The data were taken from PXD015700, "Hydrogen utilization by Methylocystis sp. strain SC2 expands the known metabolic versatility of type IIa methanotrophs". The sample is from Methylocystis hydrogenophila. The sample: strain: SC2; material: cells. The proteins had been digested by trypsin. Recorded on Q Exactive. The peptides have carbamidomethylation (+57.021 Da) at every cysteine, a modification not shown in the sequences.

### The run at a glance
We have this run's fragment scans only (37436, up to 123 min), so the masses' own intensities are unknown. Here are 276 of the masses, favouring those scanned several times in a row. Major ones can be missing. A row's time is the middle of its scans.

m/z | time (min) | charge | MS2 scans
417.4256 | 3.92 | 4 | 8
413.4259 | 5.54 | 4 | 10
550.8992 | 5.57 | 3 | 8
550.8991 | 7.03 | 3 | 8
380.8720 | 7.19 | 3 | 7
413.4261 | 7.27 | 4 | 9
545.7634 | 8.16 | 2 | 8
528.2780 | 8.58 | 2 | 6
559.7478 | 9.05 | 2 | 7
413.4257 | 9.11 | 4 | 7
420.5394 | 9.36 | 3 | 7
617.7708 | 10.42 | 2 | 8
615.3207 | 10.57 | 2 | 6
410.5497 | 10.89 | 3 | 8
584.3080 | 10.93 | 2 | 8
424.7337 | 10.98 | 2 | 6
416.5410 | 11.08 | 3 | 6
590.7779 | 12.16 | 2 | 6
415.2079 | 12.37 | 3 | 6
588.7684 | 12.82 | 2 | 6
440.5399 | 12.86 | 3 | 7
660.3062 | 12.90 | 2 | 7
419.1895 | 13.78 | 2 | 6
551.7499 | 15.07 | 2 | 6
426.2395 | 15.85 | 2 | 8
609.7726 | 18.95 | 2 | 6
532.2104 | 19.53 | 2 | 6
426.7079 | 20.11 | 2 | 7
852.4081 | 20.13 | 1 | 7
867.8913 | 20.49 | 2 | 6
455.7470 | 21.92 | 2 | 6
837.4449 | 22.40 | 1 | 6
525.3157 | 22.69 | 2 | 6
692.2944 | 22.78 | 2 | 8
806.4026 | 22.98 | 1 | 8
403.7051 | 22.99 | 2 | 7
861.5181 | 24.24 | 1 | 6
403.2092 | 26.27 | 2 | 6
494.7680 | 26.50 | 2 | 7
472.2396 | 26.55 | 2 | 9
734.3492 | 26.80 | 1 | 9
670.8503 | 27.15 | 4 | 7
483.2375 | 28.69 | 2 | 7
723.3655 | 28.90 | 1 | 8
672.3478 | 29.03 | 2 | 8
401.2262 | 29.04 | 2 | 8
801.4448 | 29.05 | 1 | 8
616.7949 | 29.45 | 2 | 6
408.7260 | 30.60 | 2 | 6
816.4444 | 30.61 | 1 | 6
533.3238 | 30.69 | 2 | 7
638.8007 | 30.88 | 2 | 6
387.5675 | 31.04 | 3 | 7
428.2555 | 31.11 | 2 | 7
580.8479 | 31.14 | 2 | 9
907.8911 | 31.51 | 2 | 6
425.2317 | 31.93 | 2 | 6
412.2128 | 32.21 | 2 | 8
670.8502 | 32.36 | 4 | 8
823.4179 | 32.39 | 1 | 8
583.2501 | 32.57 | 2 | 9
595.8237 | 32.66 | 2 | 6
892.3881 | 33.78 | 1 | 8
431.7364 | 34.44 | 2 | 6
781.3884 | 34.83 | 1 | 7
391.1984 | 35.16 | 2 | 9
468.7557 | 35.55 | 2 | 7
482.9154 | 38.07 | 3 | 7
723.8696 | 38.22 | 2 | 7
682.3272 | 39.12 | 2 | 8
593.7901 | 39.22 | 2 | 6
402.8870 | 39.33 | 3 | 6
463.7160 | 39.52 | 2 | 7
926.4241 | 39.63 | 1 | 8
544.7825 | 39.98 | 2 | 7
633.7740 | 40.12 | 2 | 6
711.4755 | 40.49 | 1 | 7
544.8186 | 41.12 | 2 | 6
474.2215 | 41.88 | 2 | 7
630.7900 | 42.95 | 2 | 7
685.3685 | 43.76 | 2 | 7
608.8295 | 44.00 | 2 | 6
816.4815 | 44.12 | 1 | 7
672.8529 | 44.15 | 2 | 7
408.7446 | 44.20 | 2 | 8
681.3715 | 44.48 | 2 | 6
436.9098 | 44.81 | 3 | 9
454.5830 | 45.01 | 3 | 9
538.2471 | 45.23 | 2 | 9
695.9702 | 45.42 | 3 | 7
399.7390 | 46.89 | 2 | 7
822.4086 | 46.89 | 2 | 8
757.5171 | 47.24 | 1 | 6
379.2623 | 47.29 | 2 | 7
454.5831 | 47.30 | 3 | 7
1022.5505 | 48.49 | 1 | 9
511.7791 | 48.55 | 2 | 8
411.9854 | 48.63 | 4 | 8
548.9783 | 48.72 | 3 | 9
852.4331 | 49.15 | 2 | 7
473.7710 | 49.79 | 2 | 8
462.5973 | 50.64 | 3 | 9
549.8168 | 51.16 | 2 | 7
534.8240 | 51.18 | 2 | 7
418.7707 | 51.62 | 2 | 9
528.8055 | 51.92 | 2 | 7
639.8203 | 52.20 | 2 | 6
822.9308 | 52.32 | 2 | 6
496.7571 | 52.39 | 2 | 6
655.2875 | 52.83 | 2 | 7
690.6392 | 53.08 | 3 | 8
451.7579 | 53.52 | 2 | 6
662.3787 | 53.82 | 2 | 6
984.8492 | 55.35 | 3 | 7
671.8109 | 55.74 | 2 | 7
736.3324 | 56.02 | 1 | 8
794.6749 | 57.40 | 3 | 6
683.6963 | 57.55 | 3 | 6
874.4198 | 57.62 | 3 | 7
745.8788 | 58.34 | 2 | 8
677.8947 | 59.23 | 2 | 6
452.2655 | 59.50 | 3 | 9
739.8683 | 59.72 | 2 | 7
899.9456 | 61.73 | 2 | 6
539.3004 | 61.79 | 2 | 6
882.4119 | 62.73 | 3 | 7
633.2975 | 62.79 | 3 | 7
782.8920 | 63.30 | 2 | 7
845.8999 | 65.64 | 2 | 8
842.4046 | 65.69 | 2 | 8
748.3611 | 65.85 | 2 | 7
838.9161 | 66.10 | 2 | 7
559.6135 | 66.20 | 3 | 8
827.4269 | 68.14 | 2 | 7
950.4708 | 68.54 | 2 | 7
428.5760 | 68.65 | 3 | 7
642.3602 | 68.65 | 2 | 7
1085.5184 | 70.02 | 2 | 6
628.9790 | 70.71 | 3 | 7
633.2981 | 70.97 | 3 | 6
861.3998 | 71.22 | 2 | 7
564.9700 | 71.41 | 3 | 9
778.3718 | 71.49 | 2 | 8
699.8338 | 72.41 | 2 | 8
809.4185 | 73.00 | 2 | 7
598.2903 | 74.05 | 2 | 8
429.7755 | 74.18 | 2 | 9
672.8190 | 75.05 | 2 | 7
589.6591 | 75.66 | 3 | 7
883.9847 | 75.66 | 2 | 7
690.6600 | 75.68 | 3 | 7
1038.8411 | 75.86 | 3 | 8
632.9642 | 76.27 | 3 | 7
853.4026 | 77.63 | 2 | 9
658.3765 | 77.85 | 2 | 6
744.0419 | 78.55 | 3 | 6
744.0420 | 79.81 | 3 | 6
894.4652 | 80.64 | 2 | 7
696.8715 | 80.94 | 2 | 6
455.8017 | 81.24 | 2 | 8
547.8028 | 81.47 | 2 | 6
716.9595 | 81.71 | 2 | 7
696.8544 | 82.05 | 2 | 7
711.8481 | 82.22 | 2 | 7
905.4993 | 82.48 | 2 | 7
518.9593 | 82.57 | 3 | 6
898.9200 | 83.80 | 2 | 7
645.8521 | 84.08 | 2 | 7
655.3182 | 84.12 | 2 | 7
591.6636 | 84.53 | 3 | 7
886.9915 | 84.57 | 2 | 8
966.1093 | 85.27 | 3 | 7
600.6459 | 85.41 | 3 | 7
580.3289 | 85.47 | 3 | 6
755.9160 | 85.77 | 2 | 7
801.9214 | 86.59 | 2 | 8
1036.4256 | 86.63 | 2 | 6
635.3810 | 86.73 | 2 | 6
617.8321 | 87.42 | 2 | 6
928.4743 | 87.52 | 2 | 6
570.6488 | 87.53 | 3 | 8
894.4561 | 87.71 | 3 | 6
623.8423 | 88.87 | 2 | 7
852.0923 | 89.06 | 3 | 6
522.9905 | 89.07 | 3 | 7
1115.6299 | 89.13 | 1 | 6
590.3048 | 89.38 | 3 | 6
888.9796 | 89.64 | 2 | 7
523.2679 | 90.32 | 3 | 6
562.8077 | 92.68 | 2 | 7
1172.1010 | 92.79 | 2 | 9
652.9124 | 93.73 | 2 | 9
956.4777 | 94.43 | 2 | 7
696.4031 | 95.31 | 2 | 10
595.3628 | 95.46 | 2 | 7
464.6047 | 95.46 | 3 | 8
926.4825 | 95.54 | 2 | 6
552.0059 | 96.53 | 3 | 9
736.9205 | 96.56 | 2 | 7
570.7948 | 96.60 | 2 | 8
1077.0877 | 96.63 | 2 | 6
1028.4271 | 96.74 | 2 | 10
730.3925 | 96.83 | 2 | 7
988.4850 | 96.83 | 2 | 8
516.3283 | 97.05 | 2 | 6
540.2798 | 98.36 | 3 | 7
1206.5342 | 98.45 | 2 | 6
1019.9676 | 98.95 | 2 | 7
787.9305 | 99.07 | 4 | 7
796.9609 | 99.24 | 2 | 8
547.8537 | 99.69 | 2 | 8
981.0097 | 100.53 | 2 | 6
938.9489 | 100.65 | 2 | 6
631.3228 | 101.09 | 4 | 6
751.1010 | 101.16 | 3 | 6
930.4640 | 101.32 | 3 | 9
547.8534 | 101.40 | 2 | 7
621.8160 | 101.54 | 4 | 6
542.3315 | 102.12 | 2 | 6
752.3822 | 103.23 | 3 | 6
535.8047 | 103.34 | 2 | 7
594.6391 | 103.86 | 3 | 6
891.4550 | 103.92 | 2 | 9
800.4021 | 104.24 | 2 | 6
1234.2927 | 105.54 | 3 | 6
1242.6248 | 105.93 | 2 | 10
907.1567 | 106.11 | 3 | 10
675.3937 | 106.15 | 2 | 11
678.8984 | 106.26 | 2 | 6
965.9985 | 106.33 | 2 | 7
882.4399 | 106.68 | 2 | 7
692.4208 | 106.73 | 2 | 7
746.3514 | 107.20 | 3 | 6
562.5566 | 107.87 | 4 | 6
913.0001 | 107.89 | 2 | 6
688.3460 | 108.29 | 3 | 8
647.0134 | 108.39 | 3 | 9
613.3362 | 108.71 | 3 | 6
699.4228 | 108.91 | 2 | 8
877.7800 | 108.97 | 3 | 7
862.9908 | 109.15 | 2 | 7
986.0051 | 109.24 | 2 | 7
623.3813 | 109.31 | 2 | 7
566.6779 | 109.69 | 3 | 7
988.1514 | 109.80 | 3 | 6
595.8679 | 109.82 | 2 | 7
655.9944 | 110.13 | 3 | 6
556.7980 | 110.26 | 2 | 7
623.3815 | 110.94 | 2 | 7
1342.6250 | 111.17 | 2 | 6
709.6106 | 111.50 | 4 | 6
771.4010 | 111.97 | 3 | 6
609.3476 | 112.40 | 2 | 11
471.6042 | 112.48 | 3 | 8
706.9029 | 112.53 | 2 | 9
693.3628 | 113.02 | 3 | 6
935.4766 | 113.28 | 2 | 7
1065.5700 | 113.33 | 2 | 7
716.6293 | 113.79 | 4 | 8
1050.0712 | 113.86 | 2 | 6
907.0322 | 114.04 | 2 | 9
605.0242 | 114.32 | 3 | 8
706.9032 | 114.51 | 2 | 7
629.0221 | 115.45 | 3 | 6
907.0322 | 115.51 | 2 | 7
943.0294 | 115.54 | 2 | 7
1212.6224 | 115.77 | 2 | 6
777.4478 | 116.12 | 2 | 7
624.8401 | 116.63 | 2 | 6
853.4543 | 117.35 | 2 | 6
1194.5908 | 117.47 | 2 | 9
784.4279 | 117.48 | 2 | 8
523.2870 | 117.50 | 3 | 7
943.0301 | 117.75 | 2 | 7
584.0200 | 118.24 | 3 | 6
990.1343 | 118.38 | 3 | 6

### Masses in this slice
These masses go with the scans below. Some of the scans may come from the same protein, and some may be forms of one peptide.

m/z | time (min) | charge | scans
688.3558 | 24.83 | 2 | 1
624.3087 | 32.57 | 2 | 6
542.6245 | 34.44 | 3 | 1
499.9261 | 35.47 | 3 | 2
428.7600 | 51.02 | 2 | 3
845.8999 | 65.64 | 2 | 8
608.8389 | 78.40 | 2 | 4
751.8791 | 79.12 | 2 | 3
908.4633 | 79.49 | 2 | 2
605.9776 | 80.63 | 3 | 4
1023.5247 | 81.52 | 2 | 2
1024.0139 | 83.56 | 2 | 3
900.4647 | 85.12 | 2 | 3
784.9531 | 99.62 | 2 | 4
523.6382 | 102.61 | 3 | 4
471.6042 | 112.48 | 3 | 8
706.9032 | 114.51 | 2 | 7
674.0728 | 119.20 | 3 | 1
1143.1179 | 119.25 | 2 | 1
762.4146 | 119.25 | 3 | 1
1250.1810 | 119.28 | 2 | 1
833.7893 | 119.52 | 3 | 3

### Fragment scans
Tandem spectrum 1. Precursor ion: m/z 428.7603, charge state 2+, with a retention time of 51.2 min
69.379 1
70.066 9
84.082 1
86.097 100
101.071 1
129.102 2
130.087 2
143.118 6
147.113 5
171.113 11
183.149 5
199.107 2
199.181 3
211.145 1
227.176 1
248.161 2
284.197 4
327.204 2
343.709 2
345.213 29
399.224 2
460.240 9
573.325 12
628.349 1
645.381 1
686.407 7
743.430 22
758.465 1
Putative peptide: LGIIDPTK (prob. 99%)
Fragment annotation: 147.113 = y1 | 248.161 = y2 | 345.213 = y3 | 460.240 = y4 | 573.325 = y5 | 686.407 = y6 | 343.709 = y6++ | 743.430 = y7 | 171.113 = b2 | 284.197 = b3 | 129.102 = y1-H2O | 130.087 = y1-NH3 | 327.204 = y3-H2O | 143.118 = a2 | 199.107 = internal PT | 199.181 = internal II-CO | 227.176 = internal II | 399.224 = internal GIID | 70.066 = imm(P) | 84.082 = imm(K-NH3) | 86.097 = imm(L/I)

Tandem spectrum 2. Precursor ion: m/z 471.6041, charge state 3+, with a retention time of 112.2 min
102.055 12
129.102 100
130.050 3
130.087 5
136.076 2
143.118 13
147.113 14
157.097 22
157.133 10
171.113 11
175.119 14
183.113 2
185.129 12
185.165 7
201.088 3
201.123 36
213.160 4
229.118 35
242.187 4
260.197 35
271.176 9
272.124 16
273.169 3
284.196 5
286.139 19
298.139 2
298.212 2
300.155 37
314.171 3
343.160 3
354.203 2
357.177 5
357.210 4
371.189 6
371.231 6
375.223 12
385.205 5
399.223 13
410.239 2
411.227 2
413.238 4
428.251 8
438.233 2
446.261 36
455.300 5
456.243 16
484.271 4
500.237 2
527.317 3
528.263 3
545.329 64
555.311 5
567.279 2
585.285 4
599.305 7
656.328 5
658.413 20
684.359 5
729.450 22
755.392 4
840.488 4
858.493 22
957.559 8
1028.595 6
Putative peptide: GVDLAVEAIVADLK (prob. 99%)
Fragment annotation: 147.113 = y1 | 260.197 = y2 | 375.223 = y3 | 446.261 = y4 | 545.329 = y5 | 273.169 = y5++ | 658.413 = y6 | 729.450 = y7 | 858.493 = y8 | 957.559 = y9 | 1028.595 = y10 | 157.097 = b2 | 272.124 = b3 | 385.205 = b4 | 456.243 = b5 | 555.311 = b6 | 684.359 = b7 | 755.392 = b8 | 130.087 = y1-NH3 | 242.187 = y2-H2O | 357.210 = y3-H2O | 428.251 = y4-H2O | 527.317 = y5-H2O | 840.488 = y8-H2O | 438.233 = b5-H2O | 129.102 = a2 | 143.118 = internal AV-CO | 157.133 = internal LA-CO | 171.113 = internal AV | 185.129 = internal LA | 185.165 = internal IV-CO | 201.088 = internal EA | 201.123 = internal DL-CO | 213.160 = internal IV | 229.118 = internal DL | 284.196 = internal LAV | 286.139 = internal VAD | 300.155 = internal DLA | 314.171 = internal EAI | 371.189 = internal AVEA | 399.223 = internal VDLA | 413.238 = internal LAVE | 102.055 = imm(E)

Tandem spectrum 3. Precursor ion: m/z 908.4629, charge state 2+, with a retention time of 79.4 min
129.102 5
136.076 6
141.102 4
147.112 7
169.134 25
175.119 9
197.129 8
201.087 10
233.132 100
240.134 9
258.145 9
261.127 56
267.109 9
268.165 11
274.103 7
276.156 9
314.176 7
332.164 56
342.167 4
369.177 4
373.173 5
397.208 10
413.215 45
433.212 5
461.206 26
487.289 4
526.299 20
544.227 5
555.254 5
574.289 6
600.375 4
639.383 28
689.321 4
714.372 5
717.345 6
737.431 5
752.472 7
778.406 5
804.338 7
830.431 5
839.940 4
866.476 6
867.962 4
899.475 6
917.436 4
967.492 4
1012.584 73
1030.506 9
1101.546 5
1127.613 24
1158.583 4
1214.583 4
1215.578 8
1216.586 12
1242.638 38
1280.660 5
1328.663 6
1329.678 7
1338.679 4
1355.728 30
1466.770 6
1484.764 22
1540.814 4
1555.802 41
Putative peptide: M(ox)IAELDDPYILIHEK (prob. 99%)
Fragment annotation: 147.112 = y1 | 276.156 = y2 | 413.215 = y3 | 526.299 = y4 | 639.383 = y5 | 752.472 = y6 | 1012.584 = y8 | 1127.613 = y9 | 1242.638 = y10 | 1355.728 = y11 | 1484.764 = y12 | 1555.802 = y13 | 778.406 = y13++ | 261.127 = b2 | 332.164 = b3 | 461.206 = b4 | 574.289 = b5 | 689.321 = b6 | 804.338 = b7 | 129.102 = y1-H2O | 258.145 = y2-H2O | 197.129 = b2-CH4SO | 268.165 = b3-CH4SO | 397.208 = b4-CH4SO | 233.132 = a2 | 433.212 = a4 | 201.087 = internal AE | 267.109 = internal HE | 487.289 = internal PYIL | 600.375 = internal PYILI | 737.431 = internal PYILIH | 136.076 = imm(Y)

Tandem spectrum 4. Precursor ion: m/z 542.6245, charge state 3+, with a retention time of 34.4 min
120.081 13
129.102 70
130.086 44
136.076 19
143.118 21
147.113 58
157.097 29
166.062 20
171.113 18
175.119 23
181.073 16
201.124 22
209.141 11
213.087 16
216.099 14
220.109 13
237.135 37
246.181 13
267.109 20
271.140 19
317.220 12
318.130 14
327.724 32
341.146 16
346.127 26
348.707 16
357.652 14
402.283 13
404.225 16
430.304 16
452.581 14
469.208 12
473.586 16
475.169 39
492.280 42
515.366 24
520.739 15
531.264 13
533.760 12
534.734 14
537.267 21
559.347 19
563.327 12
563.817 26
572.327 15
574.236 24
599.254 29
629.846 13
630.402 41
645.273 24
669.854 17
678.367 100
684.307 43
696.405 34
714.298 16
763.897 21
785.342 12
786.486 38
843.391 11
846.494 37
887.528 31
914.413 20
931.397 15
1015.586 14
Putative peptide: VGNPDQQTGVDIVRK (prob. 99%)
Fragment annotation: 147.113 = y1 | 402.283 = y3 | 515.366 = y4 | 786.486 = y7 | 887.528 = y8 | 1015.586 = y9 | 572.327 = y10++ | 629.846 = y11++ | 678.367 = y12++ | 452.581 = y12+++ | 763.897 = y14++ | 157.097 = b2 | 271.140 = b3 | 130.086 = y1-NH3 | 563.327 = y10-H2O++ | 563.817 = y10-NH3++ | 669.854 = y12-NH3++ | 129.102 = a2 | 341.146 = internal PDQ | 469.208 = internal PDQQ

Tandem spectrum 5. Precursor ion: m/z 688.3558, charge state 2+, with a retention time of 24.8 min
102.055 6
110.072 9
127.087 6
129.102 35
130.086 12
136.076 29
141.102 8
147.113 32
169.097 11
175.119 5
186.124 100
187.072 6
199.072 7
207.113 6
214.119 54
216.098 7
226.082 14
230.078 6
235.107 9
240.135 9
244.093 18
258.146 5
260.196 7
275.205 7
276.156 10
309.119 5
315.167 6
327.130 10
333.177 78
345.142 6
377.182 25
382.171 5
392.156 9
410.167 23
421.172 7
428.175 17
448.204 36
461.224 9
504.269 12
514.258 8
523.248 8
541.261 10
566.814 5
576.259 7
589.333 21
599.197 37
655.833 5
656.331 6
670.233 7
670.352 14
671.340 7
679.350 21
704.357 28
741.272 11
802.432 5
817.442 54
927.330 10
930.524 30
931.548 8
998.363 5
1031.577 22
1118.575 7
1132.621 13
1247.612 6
Putative peptide: ENTTIIDGAGEKK (prob. 99%)
Fragment annotation: 147.113 = y1 | 275.205 = y2 | 589.333 = y6 | 704.357 = y7 | 817.442 = y8 | 930.524 = y9 | 1031.577 = y10 | 1132.621 = y11 | 566.814 = y11++ | 244.093 = b2 | 345.142 = b3 | 129.102 = y1-H2O | 130.086 = y1-NH3 | 226.082 = b2-H2O | 327.130 = b3-H2O | 428.175 = b4-H2O | 541.261 = b5-H2O | 102.055 = a1 | 216.098 = a2 | 679.350 = p-H2O++ | 315.167 = internal GEK

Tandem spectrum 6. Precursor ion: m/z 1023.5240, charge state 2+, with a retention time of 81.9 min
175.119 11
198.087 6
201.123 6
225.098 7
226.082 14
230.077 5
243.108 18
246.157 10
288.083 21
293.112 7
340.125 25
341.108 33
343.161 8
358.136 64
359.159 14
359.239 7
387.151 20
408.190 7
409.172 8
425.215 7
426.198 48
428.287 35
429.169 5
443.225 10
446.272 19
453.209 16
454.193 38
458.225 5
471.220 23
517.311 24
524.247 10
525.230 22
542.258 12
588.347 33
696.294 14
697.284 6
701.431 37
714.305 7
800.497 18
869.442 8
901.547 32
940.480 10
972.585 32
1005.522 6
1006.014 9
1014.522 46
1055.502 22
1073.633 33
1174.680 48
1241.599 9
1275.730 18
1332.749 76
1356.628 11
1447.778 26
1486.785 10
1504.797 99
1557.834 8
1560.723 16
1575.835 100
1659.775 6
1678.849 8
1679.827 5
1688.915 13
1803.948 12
Putative peptide: QNDLAGDGTTTATVLAASIAR (prob. 99%)
Fragment annotation: 175.119 = y1 | 246.157 = y2 | 359.239 = y3 | 446.272 = y4 | 517.311 = y5 | 588.347 = y6 | 701.431 = y7 | 800.497 = y8 | 901.547 = y9 | 972.585 = y10 | 1073.633 = y11 | 1174.680 = y12 | 1275.730 = y13 | 1332.749 = y14 | 1447.778 = y15 | 1504.797 = y16 | 1575.835 = y17 | 1688.915 = y18 | 1803.948 = y19 | 243.108 = b2 | 358.136 = b3 | 471.220 = b4 | 542.258 = b5 | 714.305 = b7 | 1486.785 = y16-H2O | 1557.834 = y17-H2O | 225.098 = b2-H2O | 226.082 = b2-NH3 | 340.125 = b3-H2O | 341.108 = b3-NH3 | 453.209 = b4-H2O | 454.193 = b4-NH3 | 524.247 = b5-H2O | 525.230 = b5-NH3 | 696.294 = b7-H2O | 697.284 = b7-NH3 | 443.225 = a4 | 1014.522 = p-H2O++ | 201.123 = internal TV | 230.077 = internal ND | 343.161 = internal NDL

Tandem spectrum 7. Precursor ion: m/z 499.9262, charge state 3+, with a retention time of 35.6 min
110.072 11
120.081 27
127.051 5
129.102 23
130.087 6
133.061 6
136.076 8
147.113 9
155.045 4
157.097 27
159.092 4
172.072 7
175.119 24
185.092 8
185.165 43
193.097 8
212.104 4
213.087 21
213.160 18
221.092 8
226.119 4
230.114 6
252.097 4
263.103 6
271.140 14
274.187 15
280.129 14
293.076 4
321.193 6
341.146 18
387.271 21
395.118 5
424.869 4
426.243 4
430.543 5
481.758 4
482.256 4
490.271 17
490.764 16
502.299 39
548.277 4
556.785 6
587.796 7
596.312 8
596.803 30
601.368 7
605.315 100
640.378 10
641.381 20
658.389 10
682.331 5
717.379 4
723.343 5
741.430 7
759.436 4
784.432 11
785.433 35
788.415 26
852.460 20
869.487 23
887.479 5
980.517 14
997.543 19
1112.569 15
Relative to scan 4, this peptide measures about 128.09 Da lighter. Shared peaks include scan 4's b2 and b3. Shifted by that mass: scan 4's y3 to 274.187 (y2 here), y4 to 387.271 (y3 here), y7 to 658.389 (y6 here), y8 to 759.436 (y7 here).
Putative peptide: VGNPDQQTGVDIVR (prob. 99%)
Fragment annotation: 175.119 = y1 | 274.187 = y2 | 387.271 = y3 | 502.299 = y4 | 601.368 = y5 | 658.389 = y6 | 759.436 = y7 | 157.097 = b2 | 271.140 = b3 | 640.378 = y6-H2O | 741.430 = y7-H2O | 869.487 = y8-H2O | 997.543 = y9-H2O | 1112.569 = y10-H2O | 556.785 = y10-H2O++ | 605.315 = y11-H2O++ | 129.102 = a2 | 172.072 = internal GN | 185.092 = internal PD-CO | 185.165 = internal IV-CO | 212.104 = internal NP | 213.087 = internal PD | 213.160 = internal IV | 230.114 = internal QT | 341.146 = internal PDQ

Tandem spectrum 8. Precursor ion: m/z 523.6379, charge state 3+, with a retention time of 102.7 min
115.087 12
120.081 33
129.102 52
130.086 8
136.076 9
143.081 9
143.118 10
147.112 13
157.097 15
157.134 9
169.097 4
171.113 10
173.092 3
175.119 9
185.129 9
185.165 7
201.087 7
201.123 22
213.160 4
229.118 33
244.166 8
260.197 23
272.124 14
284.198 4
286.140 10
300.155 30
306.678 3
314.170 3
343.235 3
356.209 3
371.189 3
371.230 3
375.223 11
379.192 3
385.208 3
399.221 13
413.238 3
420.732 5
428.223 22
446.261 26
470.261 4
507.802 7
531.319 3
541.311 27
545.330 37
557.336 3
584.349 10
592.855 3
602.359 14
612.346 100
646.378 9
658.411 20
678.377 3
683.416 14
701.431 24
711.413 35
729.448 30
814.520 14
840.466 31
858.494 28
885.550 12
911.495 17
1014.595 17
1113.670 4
Relative to scan 2, the neutral mass is about 156.10 Da heavier. Recurring here: scan 2's y1, y2, y3, y4, y5, y6, y7 and y8. Moved by the same mass: scan 2's b3 to 428.223 (b4 here), b4 to 541.311 (b5 here), b5 to 612.346 (b6 here), b6 to 711.413 (b7 here), b7 to 840.466 (b8 here).
Putative peptide: RGVDLAVEAIVADLK (prob. 99%)
Fragment annotation: 147.112 = y1 | 260.197 = y2 | 375.223 = y3 | 446.261 = y4 | 545.330 = y5 | 658.411 = y6 | 729.448 = y7 | 858.494 = y8 | 428.223 = b4 | 541.311 = b5 | 612.346 = b6 | 306.678 = b6++ | 711.413 = b7 | 356.209 = b7++ | 840.466 = b8 | 420.732 = b8++ | 911.495 = b9 | 129.102 = y1-H2O | 130.086 = y1-NH3 | 584.349 = a6 | 683.416 = a7 | 143.118 = internal AV-CO | 157.097 = internal GV | 157.134 = internal LA-CO | 171.113 = internal AV | 173.092 = internal EA-CO | 185.129 = internal LA | 185.165 = internal IV-CO | 201.087 = internal EA | 201.123 = internal DL-CO | 213.160 = internal IV | 229.118 = internal DL | 272.124 = internal GVD | 284.198 = internal LAV | 286.140 = internal VAD | 300.155 = internal DLA | 314.170 = internal EAI | 385.208 = internal GVDL | 399.221 = internal VDLA | 413.238 = internal LAVE

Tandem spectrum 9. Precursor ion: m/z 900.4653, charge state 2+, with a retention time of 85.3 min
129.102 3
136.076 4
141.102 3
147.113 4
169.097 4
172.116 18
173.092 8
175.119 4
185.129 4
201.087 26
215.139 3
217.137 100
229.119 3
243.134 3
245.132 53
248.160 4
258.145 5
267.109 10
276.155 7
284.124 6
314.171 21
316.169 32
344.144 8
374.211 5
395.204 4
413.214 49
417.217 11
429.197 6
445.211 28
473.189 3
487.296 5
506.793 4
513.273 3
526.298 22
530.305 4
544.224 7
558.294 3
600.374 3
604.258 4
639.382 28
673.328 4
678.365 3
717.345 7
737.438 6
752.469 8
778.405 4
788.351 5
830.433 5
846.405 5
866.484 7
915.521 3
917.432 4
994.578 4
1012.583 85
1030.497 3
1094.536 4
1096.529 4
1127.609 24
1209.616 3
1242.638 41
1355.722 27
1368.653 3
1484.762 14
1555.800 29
Against scan 3, this peptide measures about 16.00 Da lighter. The peaks in common include scan 3's y6, y8, y9, y10, y11, y12, y13 and y13++. Moved by the same mass: that scan's b2 to 245.132, b3 to 316.169, b4 to 445.211, b5 to 558.294, b6 to 673.328.
Putative peptide: MIAELDDPYILIHEK (prob. 99%)
Fragment annotation: 147.113 = y1 | 276.155 = y2 | 413.214 = y3 | 526.298 = y4 | 639.382 = y5 | 752.469 = y6 | 915.521 = y7 | 1012.583 = y8 | 506.793 = y8++ | 1127.609 = y9 | 1242.638 = y10 | 1355.722 = y11 | 678.365 = y11++ | 1484.762 = y12 | 1555.800 = y13 | 778.405 = y13++ | 245.132 = b2 | 316.169 = b3 | 445.211 = b4 | 558.294 = b5 | 673.328 = b6 | 788.351 = b7 | 129.102 = y1-H2O | 258.145 = y2-H2O | 395.204 = y3-H2O | 994.578 = y8-H2O | 217.137 = a2 | 417.217 = a4 | 173.092 = internal AE-CO | 185.129 = internal IA | 201.087 = internal AE | 215.139 = internal EL-CO | 229.119 = internal LD | 243.134 = internal EL | 267.109 = internal HE | 314.171 = internal IAE | 344.144 = internal LDD | 429.197 = internal AELD | 473.189 = internal ELDD | 600.374 = internal PYILI | 737.438 = internal PYILIH | 136.076 = imm(Y)

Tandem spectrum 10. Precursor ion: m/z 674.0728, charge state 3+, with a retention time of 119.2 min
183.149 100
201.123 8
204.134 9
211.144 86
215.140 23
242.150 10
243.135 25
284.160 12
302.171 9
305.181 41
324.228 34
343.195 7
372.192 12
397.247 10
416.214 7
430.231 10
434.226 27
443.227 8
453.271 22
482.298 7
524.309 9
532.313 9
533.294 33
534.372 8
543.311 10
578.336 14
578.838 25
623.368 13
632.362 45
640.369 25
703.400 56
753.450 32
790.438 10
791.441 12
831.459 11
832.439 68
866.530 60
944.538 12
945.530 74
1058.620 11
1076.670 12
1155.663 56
Putative peptide: LSTLQPLLPILEAVVQTGK (prob. 99%)
Fragment annotation: 204.134 = y2 | 305.181 = y3 | 532.313 = y5 | 831.459 = y8 | 944.538 = y9 | 201.123 = b2 | 302.171 = b3 | 543.311 = b5 | 640.369 = b6 | 753.450 = b7 | 866.530 = b8 | 1076.670 = b10 | 416.214 = y4-NH3 | 343.195 = y7-NH3++ | 284.160 = b3-H2O | 397.247 = b4-H2O | 324.228 = internal PLL | 430.231 = internal STLQ | 453.271 = internal PILE | 524.309 = internal PILEA

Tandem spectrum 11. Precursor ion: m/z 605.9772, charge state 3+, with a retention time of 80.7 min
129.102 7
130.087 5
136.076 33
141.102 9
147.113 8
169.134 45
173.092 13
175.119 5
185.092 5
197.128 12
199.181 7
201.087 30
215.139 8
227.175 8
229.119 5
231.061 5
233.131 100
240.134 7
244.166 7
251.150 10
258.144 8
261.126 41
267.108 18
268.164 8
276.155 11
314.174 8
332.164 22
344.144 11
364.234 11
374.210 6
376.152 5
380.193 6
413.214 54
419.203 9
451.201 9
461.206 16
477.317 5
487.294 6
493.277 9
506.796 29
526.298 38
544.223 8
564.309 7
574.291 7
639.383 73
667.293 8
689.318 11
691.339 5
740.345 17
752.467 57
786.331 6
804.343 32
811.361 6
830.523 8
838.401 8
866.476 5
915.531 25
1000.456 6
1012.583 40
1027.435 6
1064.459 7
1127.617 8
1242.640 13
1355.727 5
The same neutral mass as scan 3, in a different charge state. The peaks in common include scan 3's y3, y4, y5, y6, y8, y9, y10 and y11.
Putative peptide: M(ox)IAELDDPYILIHEK (prob. 99%)
Fragment annotation: 147.113 = y1 | 276.155 = y2 | 413.214 = y3 | 526.298 = y4 | 639.383 = y5 | 752.467 = y6 | 915.531 = y7 | 1012.583 = y8 | 506.796 = y8++ | 1127.617 = y9 | 564.309 = y9++ | 1242.640 = y10 | 1355.727 = y11 | 261.126 = b2 | 332.164 = b3 | 461.206 = b4 | 574.291 = b5 | 689.318 = b6 | 804.343 = b7 | 1064.459 = b9 | 129.102 = y1-H2O | 130.087 = y1-NH3 | 258.144 = y2-H2O | 197.128 = b2-CH4SO | 268.164 = b3-CH4SO | 740.345 = b7-CH4SO | 786.331 = b7-H2O | 1000.456 = b9-CH4SO | 233.131 = a2 | 173.092 = internal AE-CO | 199.181 = internal IL-CO | 201.087 = internal AE | 227.175 = internal IL | 229.119 = internal LD | 231.061 = internal DD | 251.150 = internal IH | 267.108 = internal HE | 314.174 = internal IAE | 344.144 = internal LDD | 364.234 = internal LIH | 374.210 = internal PYI | 376.152 = internal DPY | 380.193 = internal IHE | 477.317 = internal ILIH | 487.294 = internal PYIL | 493.277 = internal LIHE | 136.076 = imm(Y)

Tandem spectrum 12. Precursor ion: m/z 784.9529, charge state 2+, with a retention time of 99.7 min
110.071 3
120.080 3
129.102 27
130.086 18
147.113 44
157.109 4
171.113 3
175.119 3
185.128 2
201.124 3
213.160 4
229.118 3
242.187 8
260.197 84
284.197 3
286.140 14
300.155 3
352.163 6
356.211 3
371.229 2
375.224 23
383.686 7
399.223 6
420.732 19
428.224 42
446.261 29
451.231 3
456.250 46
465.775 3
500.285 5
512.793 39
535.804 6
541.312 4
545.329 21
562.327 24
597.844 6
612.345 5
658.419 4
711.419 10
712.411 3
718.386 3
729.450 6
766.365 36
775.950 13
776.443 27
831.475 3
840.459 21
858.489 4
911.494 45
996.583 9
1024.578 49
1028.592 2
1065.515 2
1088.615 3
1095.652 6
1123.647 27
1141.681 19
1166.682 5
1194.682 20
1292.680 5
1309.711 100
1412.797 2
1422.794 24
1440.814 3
The same neutral mass as scan 8, in a different charge state, but 3 min earlier. Shared peaks include that scan's y1, y2, y3, y4, y5, y6, y7 and y8.
Putative peptide: RGVDLAVEAIVADLK (prob. 99%)
Fragment annotation: 147.113 = y1 | 260.197 = y2 | 375.224 = y3 | 446.261 = y4 | 545.329 = y5 | 658.419 = y6 | 729.450 = y7 | 858.489 = y8 | 1028.592 = y10 | 1141.681 = y11 | 1412.797 = y14 | 428.224 = b4 | 541.312 = b5 | 612.345 = b6 | 711.419 = b7 | 356.211 = b7++ | 840.459 = b8 | 420.732 = b8++ | 911.494 = b9 | 456.250 = b9++ | 1024.578 = b10 | 512.793 = b10++ | 1123.647 = b11 | 562.327 = b11++ | 1194.682 = b12 | 597.844 = b12++ | 1309.711 = b13 | 1422.794 = b14 | 129.102 = y1-H2O | 130.086 = y1-NH3 | 242.187 = y2-H2O | 1292.680 = b13-NH3 | 996.583 = a10 | 1095.652 = a11 | 1166.682 = a12 | 775.950 = p-H2O++ | 776.443 = p-NH3++ | 171.113 = internal AV | 185.128 = internal LA | 201.124 = internal DL-CO | 213.160 = internal IV | 229.118 = internal DL | 284.197 = internal LAV | 286.140 = internal VAD | 300.155 = internal DLA | 399.223 = internal VDLA

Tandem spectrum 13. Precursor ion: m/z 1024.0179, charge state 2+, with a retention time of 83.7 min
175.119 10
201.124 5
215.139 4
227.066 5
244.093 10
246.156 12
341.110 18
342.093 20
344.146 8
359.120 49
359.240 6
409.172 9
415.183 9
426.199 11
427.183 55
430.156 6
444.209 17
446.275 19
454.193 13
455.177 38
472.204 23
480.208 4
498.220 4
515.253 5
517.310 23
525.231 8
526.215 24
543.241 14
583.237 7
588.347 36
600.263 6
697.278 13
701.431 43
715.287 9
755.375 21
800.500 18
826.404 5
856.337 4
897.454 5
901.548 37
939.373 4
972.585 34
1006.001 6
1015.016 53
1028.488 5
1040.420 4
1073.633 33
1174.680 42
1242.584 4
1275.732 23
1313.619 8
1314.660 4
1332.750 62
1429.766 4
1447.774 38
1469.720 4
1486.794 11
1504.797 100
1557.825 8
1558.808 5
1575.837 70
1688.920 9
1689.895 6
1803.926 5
Relative to scan 6, the neutral mass is about 0.99 Da heavier. The peaks in common include scan 6's y11, y12, y13, y14, y15, y16, y17 and y18. Shifted by that mass: scan 6's b2 to 244.093, b3 to 359.120, b4 to 472.204, b5 to 543.241, b7 to 715.287.
Putative peptide: QN(deam)DLAGDGTTTATVLAASIAR (prob. 98%)
Fragment annotation: 175.119 = y1 | 246.156 = y2 | 359.240 = y3 | 446.275 = y4 | 517.310 = y5 | 588.347 = y6 | 701.431 = y7 | 800.500 = y8 | 901.548 = y9 | 972.585 = y10 | 1073.633 = y11 | 1174.680 = y12 | 1275.732 = y13 | 1332.750 = y14 | 1447.774 = y15 | 1504.797 = y16 | 1575.837 = y17 | 1688.920 = y18 | 244.093 = b2 | 359.120 = b3 | 472.204 = b4 | 543.241 = b5 | 600.263 = b6 | 715.287 = b7 | 1429.766 = y15-H2O | 1486.794 = y16-H2O | 1557.825 = y17-H2O | 1558.808 = y17-NH3 | 227.066 = b2-NH3 | 341.110 = b3-H2O | 342.093 = b3-NH3 | 454.193 = b4-H2O | 455.177 = b4-NH3 | 525.231 = b5-H2O | 526.215 = b5-NH3 | 583.237 = b6-NH3 | 697.278 = b7-H2O | 856.337 = b9-NH3 | 444.209 = a4 | 1015.016 = p-H2O++ | 201.124 = internal TV | 344.146 = internal N(deam)DL | 415.183 = internal N(deam)DLA

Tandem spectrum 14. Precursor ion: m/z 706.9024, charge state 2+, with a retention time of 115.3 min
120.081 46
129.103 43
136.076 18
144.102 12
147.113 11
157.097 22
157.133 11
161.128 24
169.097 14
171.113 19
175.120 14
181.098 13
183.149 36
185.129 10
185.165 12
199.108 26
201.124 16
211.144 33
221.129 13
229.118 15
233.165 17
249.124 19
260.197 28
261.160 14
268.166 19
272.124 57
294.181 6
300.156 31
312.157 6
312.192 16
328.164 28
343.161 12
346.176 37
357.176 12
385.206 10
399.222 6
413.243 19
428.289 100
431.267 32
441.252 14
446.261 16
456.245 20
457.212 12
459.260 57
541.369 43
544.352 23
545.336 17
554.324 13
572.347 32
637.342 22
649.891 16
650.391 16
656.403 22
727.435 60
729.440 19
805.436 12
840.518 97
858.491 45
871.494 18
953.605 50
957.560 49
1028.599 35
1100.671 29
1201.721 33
The same neutral mass as scan 2, at another charge, but 3 min later. The peaks in common include that scan's b4, b5, y1, y2, y4, y8, y9 and y10.
Putative peptide: GVDLAVEAIVADLK (prob. 99%)
Fragment annotation: 147.113 = y1 | 260.197 = y2 | 446.261 = y4 | 858.491 = y8 | 957.560 = y9 | 1028.599 = y10 | 157.097 = b2 | 272.124 = b3 | 385.206 = b4 | 456.245 = b5 | 129.103 = a2 | 300.156 = internal DLA | 399.222 = internal VDLA

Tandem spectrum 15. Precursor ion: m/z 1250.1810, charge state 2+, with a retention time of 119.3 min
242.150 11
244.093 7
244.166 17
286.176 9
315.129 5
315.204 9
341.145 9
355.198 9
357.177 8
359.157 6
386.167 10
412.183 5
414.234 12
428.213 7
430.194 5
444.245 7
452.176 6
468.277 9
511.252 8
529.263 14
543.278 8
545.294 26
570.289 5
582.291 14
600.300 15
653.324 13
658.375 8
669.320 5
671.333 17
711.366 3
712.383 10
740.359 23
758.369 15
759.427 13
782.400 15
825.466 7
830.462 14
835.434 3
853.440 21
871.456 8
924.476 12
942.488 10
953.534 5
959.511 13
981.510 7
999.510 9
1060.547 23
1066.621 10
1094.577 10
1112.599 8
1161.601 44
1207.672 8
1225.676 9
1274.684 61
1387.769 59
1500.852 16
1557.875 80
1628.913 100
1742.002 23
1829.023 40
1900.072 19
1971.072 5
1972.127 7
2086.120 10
Putative peptide: TALQDAASIAGLIITTEATITEAPK (prob. 99%)
Fragment annotation: 244.166 = y2 | 315.204 = y3 | 444.245 = y4 | 545.294 = y5 | 658.375 = y6 | 759.427 = y7 | 830.462 = y8 | 959.511 = y9 | 1060.547 = y10 | 1161.601 = y11 | 1274.684 = y12 | 1387.769 = y13 | 1500.852 = y14 | 1557.875 = y15 | 1628.913 = y16 | 1742.002 = y17 | 1829.023 = y18 | 1900.072 = y19 | 2086.120 = y21 | 286.176 = b3 | 414.234 = b4 | 529.263 = b5 | 600.300 = b6 | 671.333 = b7 | 758.369 = b8 | 871.456 = b9 | 942.488 = b10 | 999.510 = b11 | 1112.599 = b12 | 1225.676 = b13 | 511.252 = b5-H2O | 582.291 = b6-H2O | 653.324 = b7-H2O | 740.359 = b8-H2O | 853.440 = b9-H2O | 924.476 = b10-H2O | 981.510 = b11-H2O | 1094.577 = b12-H2O | 1207.672 = b13-H2O | 242.150 = internal LQ | 244.093 = internal QD | 315.129 = internal QDA | 357.177 = internal LQD | 386.167 = internal QDAA | 428.213 = internal ALQD

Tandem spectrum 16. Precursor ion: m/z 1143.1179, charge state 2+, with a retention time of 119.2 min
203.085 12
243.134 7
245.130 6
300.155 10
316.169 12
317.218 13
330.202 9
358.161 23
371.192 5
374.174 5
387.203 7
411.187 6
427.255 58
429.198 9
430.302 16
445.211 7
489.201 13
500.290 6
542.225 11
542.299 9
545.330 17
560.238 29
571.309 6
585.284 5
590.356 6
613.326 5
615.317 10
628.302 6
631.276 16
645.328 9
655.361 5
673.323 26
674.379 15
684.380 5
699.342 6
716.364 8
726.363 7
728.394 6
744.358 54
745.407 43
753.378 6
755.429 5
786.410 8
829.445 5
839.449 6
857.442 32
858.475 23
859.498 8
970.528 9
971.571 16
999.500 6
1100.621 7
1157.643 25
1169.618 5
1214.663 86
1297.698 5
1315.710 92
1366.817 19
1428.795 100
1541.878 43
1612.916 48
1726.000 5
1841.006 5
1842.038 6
Putative peptide: AMLEDIAILTGGELIAEDLGIK (prob. 99%)
Fragment annotation: 317.218 = y3 | 430.302 = y4 | 545.330 = y5 | 674.379 = y6 | 745.407 = y7 | 971.571 = y9 | 1100.621 = y10 | 1157.643 = y11 | 1214.663 = y12 | 1315.710 = y13 | 1428.795 = y14 | 1541.878 = y15 | 1612.916 = y16 | 1726.000 = y17 | 203.085 = b2 | 316.169 = b3 | 445.211 = b4 | 560.238 = b5 | 673.323 = b6 | 744.358 = b7 | 857.442 = b8 | 970.528 = b9 | 1297.698 = y13-H2O | 542.225 = b5-H2O | 645.328 = a6 | 716.364 = a7 | 829.445 = a8 | 243.134 = internal LE | 245.130 = internal ML | 300.155 = internal DIA | 358.161 = internal LED | 374.174 = internal MLE | 427.255 = internal ELIA | 429.198 = internal EDIA | 489.201 = internal MLED

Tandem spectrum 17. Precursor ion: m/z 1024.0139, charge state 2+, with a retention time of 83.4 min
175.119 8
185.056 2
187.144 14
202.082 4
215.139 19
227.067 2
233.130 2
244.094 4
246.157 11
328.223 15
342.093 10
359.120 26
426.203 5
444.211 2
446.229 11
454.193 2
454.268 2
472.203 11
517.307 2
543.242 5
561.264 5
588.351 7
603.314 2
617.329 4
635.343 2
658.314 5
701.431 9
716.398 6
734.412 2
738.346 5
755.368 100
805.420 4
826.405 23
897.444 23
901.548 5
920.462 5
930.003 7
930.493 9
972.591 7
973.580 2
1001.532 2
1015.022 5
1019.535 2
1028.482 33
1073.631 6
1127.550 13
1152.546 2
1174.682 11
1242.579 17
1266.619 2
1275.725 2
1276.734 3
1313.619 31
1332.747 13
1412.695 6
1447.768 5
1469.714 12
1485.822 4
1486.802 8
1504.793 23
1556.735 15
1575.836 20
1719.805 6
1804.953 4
Same precursor as scan 13 and at about the same time. A modification may sit on another residue here, which would move the fragments between the two sites. Recurring here: scan 13's y10, y11, y12, y13, y14, y15, y16 and y17.
Putative peptide: Q(deam)NDLAGDGTTTATVLAASIAR (prob. 80%); QN(deam)DLAGDGTTTATVLAASIAR (prob. 20%)
Same sequence; the site is what is uncertain.
Fragment annotation (best match): 175.119 = y1 | 246.157 = y2 | 517.307 = y5 | 588.351 = y6 | 701.431 = y7 | 901.548 = y9 | 972.591 = y10 | 1073.631 = y11 | 1174.682 = y12 | 1275.725 = y13 | 1332.747 = y14 | 1447.768 = y15 | 1504.793 = y16 | 1575.836 = y17 | 244.094 = b2 | 359.120 = b3 | 472.203 = b4 | 543.242 = b5 | 1486.802 = y16-H2O | 227.067 = b2-NH3 | 342.093 = b3-NH3 | 454.193 = b4-H2O | 444.211 = a4 | 1015.022 = p-H2O++

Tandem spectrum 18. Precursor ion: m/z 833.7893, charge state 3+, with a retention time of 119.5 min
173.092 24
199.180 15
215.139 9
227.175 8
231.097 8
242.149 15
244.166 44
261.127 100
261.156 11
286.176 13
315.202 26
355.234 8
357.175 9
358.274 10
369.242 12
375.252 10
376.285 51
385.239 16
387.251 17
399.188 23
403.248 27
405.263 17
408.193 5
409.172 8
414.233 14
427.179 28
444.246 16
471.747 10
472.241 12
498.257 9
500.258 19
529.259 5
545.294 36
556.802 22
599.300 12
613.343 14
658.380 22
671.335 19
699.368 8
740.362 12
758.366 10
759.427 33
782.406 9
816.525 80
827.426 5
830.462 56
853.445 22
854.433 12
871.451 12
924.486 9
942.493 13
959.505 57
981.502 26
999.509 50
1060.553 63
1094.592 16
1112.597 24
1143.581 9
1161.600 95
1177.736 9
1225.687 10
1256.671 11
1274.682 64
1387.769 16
The same neutral mass as scan 15, at another charge and at about the same time. The peaks in common include that scan's y6, y7, y8, y9, y10, y11, y12 and y13.
Putative peptide: TALQDAASIAGLIITTEATITEAPK (prob. 99%)
Fragment annotation: 244.166 = y2 | 315.202 = y3 | 444.246 = y4 | 545.294 = y5 | 658.380 = y6 | 759.427 = y7 | 830.462 = y8 | 959.505 = y9 | 1060.553 = y10 | 1161.600 = y11 | 1274.682 = y12 | 1387.769 = y13 | 173.092 = b2 | 286.176 = b3 | 414.233 = b4 | 529.259 = b5 | 671.335 = b7 | 758.366 = b8 | 871.451 = b9 | 942.493 = b10 | 999.509 = b11 | 1112.597 = b12 | 1225.687 = b13 | 471.747 = y9-NH3++ | 1143.581 = y11-H2O | 1256.671 = y12-H2O | 740.362 = b8-H2O | 853.445 = b9-H2O | 854.433 = b9-NH3 | 924.486 = b10-H2O | 981.502 = b11-H2O | 1094.592 = b12-H2O | 199.180 = internal LI-CO | 215.139 = internal IT | 227.175 = internal LI | 231.097 = internal TE | 242.149 = internal LQ | 355.234 = internal IAGL | 357.175 = internal LQD | 399.188 = internal TEAP

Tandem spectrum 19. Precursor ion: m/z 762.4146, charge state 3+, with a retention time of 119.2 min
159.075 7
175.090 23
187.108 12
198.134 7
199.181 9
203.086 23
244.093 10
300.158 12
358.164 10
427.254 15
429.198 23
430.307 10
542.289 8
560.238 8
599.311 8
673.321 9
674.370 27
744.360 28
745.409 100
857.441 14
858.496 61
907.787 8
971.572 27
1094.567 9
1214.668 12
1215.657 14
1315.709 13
Same neutral mass as scan 16, at another charge and at about the same time. Shared peaks include scan 16's b7, b8, y4, y6, y7, y9, y12 and y13.
Putative peptide: AMLEDIAILTGGELIAEDLGIK (prob. 99%)
Fragment annotation: 430.307 = y4 | 674.370 = y6 | 745.409 = y7 | 858.496 = y8 | 971.572 = y9 | 1214.668 = y12 | 1315.709 = y13 | 203.086 = b2 | 560.238 = b5 | 673.321 = b6 | 744.360 = b7 | 857.441 = b8 | 542.289 = y10-NH3++ | 599.311 = y12-NH3++ | 175.090 = a2 | 159.075 = internal TG | 244.093 = internal GGE | 300.158 = internal DIA | 427.254 = internal ELIA | 429.198 = internal EDIA

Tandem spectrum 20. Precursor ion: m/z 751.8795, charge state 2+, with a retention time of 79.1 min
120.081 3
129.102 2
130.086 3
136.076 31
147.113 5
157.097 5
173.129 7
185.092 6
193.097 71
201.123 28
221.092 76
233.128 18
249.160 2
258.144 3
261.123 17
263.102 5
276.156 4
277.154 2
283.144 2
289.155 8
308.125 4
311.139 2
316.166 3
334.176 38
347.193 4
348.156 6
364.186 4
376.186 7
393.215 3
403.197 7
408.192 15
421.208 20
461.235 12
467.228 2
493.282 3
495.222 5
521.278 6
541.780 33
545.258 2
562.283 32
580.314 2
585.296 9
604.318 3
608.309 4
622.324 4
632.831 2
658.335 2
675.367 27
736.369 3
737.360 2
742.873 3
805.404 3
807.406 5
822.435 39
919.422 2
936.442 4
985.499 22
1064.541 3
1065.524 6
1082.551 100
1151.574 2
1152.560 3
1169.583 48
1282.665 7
Putative peptide: GYLSPYFITNAEK (prob. 99%)
Fragment annotation: 147.113 = y1 | 276.156 = y2 | 347.193 = y3 | 461.235 = y4 | 562.283 = y5 | 675.367 = y6 | 822.435 = y7 | 985.499 = y8 | 1082.551 = y9 | 541.780 = y9++ | 1169.583 = y10 | 585.296 = y10++ | 1282.665 = y11 | 221.092 = b2 | 334.176 = b3 | 421.208 = b4 | 129.102 = y1-H2O | 130.086 = y1-NH3 | 258.144 = y2-H2O | 545.258 = y5-NH3 | 658.335 = y6-NH3 | 805.404 = y7-NH3 | 1064.541 = y9-H2O | 1065.524 = y9-NH3 | 1151.574 = y10-H2O | 1152.560 = y10-NH3 | 632.831 = y11-H2O++ | 316.166 = b3-H2O | 403.197 = b4-H2O | 193.097 = a2 | 393.215 = a4 | 742.873 = p-H2O++ | 157.097 = internal SP-CO | 173.129 = internal LS-CO | 185.092 = internal SP | 201.123 = internal LS | 233.128 = internal PY-CO | 249.160 = internal YL-CO | 261.123 = internal PY | 277.154 = internal YL | 283.144 = internal YF-CO | 311.139 = internal YF | 348.156 = internal SPY | 364.186 = internal YLS | 408.192 = internal PYF | 495.222 = internal SPYF | 521.278 = internal PYFI | 622.324 = internal PYFIT | 736.369 = internal PYFITN | 120.081 = imm(F) | 136.076 = imm(Y)

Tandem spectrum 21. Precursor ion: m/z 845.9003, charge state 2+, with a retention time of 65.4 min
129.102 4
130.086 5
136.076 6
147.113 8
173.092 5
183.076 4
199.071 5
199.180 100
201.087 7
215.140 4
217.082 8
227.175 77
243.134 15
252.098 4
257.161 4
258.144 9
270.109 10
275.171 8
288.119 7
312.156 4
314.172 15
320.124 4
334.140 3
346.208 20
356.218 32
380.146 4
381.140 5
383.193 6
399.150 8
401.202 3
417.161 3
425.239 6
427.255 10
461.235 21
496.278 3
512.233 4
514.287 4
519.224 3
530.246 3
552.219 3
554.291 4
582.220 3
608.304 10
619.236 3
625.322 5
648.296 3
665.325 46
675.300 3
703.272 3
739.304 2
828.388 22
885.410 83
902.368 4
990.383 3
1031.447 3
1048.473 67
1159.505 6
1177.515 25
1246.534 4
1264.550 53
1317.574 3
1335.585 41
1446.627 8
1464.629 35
Putative peptide: no reliable match

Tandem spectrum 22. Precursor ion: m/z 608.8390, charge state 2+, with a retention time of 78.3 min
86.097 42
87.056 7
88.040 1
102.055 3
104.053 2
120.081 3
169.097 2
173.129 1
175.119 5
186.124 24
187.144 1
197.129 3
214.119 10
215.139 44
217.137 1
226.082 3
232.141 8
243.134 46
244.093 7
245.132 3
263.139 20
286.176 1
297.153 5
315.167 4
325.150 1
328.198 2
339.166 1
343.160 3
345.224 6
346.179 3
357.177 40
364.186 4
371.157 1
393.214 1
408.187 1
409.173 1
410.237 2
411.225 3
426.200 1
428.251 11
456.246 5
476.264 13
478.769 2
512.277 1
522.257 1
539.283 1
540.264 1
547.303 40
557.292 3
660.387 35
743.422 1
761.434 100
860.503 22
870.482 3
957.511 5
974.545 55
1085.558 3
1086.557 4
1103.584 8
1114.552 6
Putative peptide: LENVTLAMLGR (prob. 99%)
Fragment annotation: 175.119 = y1 | 232.141 = y2 | 345.224 = y3 | 476.264 = y4 | 547.303 = y5 | 660.387 = y6 | 761.434 = y7 | 860.503 = y8 | 974.545 = y9 | 1103.584 = y10 | 243.134 = b2 | 357.177 = b3 | 456.246 = b4 | 557.292 = b5 | 328.198 = y3-NH3 | 743.422 = y7-H2O | 957.511 = y9-NH3 | 478.769 = y9-H2O++ | 1086.557 = y10-NH3 | 339.166 = b3-H2O | 539.283 = b5-H2O | 540.264 = b5-NH3 | 215.139 = a2 | 428.251 = a4 | 186.124 = internal NV-CO | 214.119 = internal NV | 217.137 = internal ML-CO | 226.082 = internal EN-H2O | 244.093 = internal EN | 245.132 = internal ML | 286.176 = internal TLA | 315.167 = internal NVT | 325.150 = internal ENV-H2O | 343.160 = internal ENV | 86.097 = imm(L/I) | 87.056 = imm(N) | 102.055 = imm(E) | 104.053 = imm(M)

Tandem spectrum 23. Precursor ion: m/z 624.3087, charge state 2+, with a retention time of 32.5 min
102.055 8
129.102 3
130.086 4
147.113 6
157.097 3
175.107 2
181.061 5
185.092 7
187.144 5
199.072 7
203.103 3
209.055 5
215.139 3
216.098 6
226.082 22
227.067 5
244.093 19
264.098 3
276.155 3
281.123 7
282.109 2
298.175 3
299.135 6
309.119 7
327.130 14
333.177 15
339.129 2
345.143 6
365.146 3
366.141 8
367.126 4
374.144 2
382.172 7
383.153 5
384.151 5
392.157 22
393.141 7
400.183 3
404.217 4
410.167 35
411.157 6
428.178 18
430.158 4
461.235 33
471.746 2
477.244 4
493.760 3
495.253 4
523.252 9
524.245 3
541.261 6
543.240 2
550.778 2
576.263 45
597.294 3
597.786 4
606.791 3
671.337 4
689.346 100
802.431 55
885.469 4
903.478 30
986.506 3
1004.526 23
Against scan 5, the neutral mass is about 128.09 Da lighter. Recurring here: scan 5's b2, b3 and y1. Moved by the same mass: scan 5's y6 to 461.235 (y5 here), y7 to 576.263 (y6 here), y8 to 689.346 (y7 here), y9 to 802.431 (y8 here), y10 to 903.478 (y9 here).
Putative peptide: ENTTIIDGAGEK (prob. 99%)
Fragment annotation: 147.113 = y1 | 276.155 = y2 | 333.177 = y3 | 404.217 = y4 | 461.235 = y5 | 576.263 = y6 | 689.346 = y7 | 802.431 = y8 | 903.478 = y9 | 1004.526 = y10 | 244.093 = b2 | 345.143 = b3 | 129.102 = y1-H2O | 130.086 = y1-NH3 | 671.337 = y7-H2O | 885.469 = y9-H2O | 493.760 = y10-H2O++ | 550.778 = y11-H2O++ | 226.082 = b2-H2O | 227.067 = b2-NH3 | 327.130 = b3-H2O | 428.178 = b4-H2O | 541.261 = b5-H2O | 102.055 = a1 | 216.098 = a2 | 175.107 = internal TT-CO | 185.092 = internal TT-H2O | 187.144 = internal TI-CO | 203.103 = internal TT | 215.139 = internal TI

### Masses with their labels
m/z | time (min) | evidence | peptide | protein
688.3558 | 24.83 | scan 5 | ENTTIIDGAGEKK | groL
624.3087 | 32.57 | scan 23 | ENTTIIDGAGEK | groL
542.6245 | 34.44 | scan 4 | VGNPDQQTGVDIVRK | groL
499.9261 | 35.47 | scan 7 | VGNPDQQTGVDIVR | groL
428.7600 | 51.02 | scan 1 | LGIIDPTK | groL
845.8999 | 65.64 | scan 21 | no label | -
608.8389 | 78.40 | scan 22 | LENVTLAMLGR | groL
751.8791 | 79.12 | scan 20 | GYLSPYFITNAEK | groL
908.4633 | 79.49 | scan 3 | M(ox)IAELDDPYILIHEK | groL
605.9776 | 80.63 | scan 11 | M(ox)IAELDDPYILIHEK | groL
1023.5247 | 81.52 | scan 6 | QNDLAGDGTTTATVLAASIAR | groL
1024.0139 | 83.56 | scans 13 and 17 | QN(deam)DLAGDGTTTATVLAASIAR | groL
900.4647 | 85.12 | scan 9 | MIAELDDPYILIHEK | groL
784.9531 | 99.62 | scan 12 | RGVDLAVEAIVADLK | a variant or close relative of groL
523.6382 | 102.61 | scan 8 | RGVDLAVEAIVADLK | a variant or close relative of groL
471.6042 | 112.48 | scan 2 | GVDLAVEAIVADLK | a variant or close relative of groL
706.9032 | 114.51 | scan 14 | GVDLAVEAIVADLK | a variant or close relative of groL
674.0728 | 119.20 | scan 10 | LSTLQPLLPILEAVVQTGK | groL
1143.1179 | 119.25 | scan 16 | AMLEDIAILTGGELIAEDLGIK | groL
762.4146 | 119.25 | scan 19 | AMLEDIAILTGGELIAEDLGIK | groL
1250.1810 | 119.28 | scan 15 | TALQDAASIAGLIITTEATITEAPK | groL
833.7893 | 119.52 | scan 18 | TALQDAASIAGLIITTEATITEAPK | groL

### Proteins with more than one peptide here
- Scans 1, 2, 3, 4, 5, 6, 7, 8, 9, 10, 11, 12, 13, 14, 15, 16, 17, 18, 19, 20, 22 and 23: 14 peptides of Chaperonin GroEL (groL, A0ABX6EJM1, Methylocystis rosea) or of its close relatives.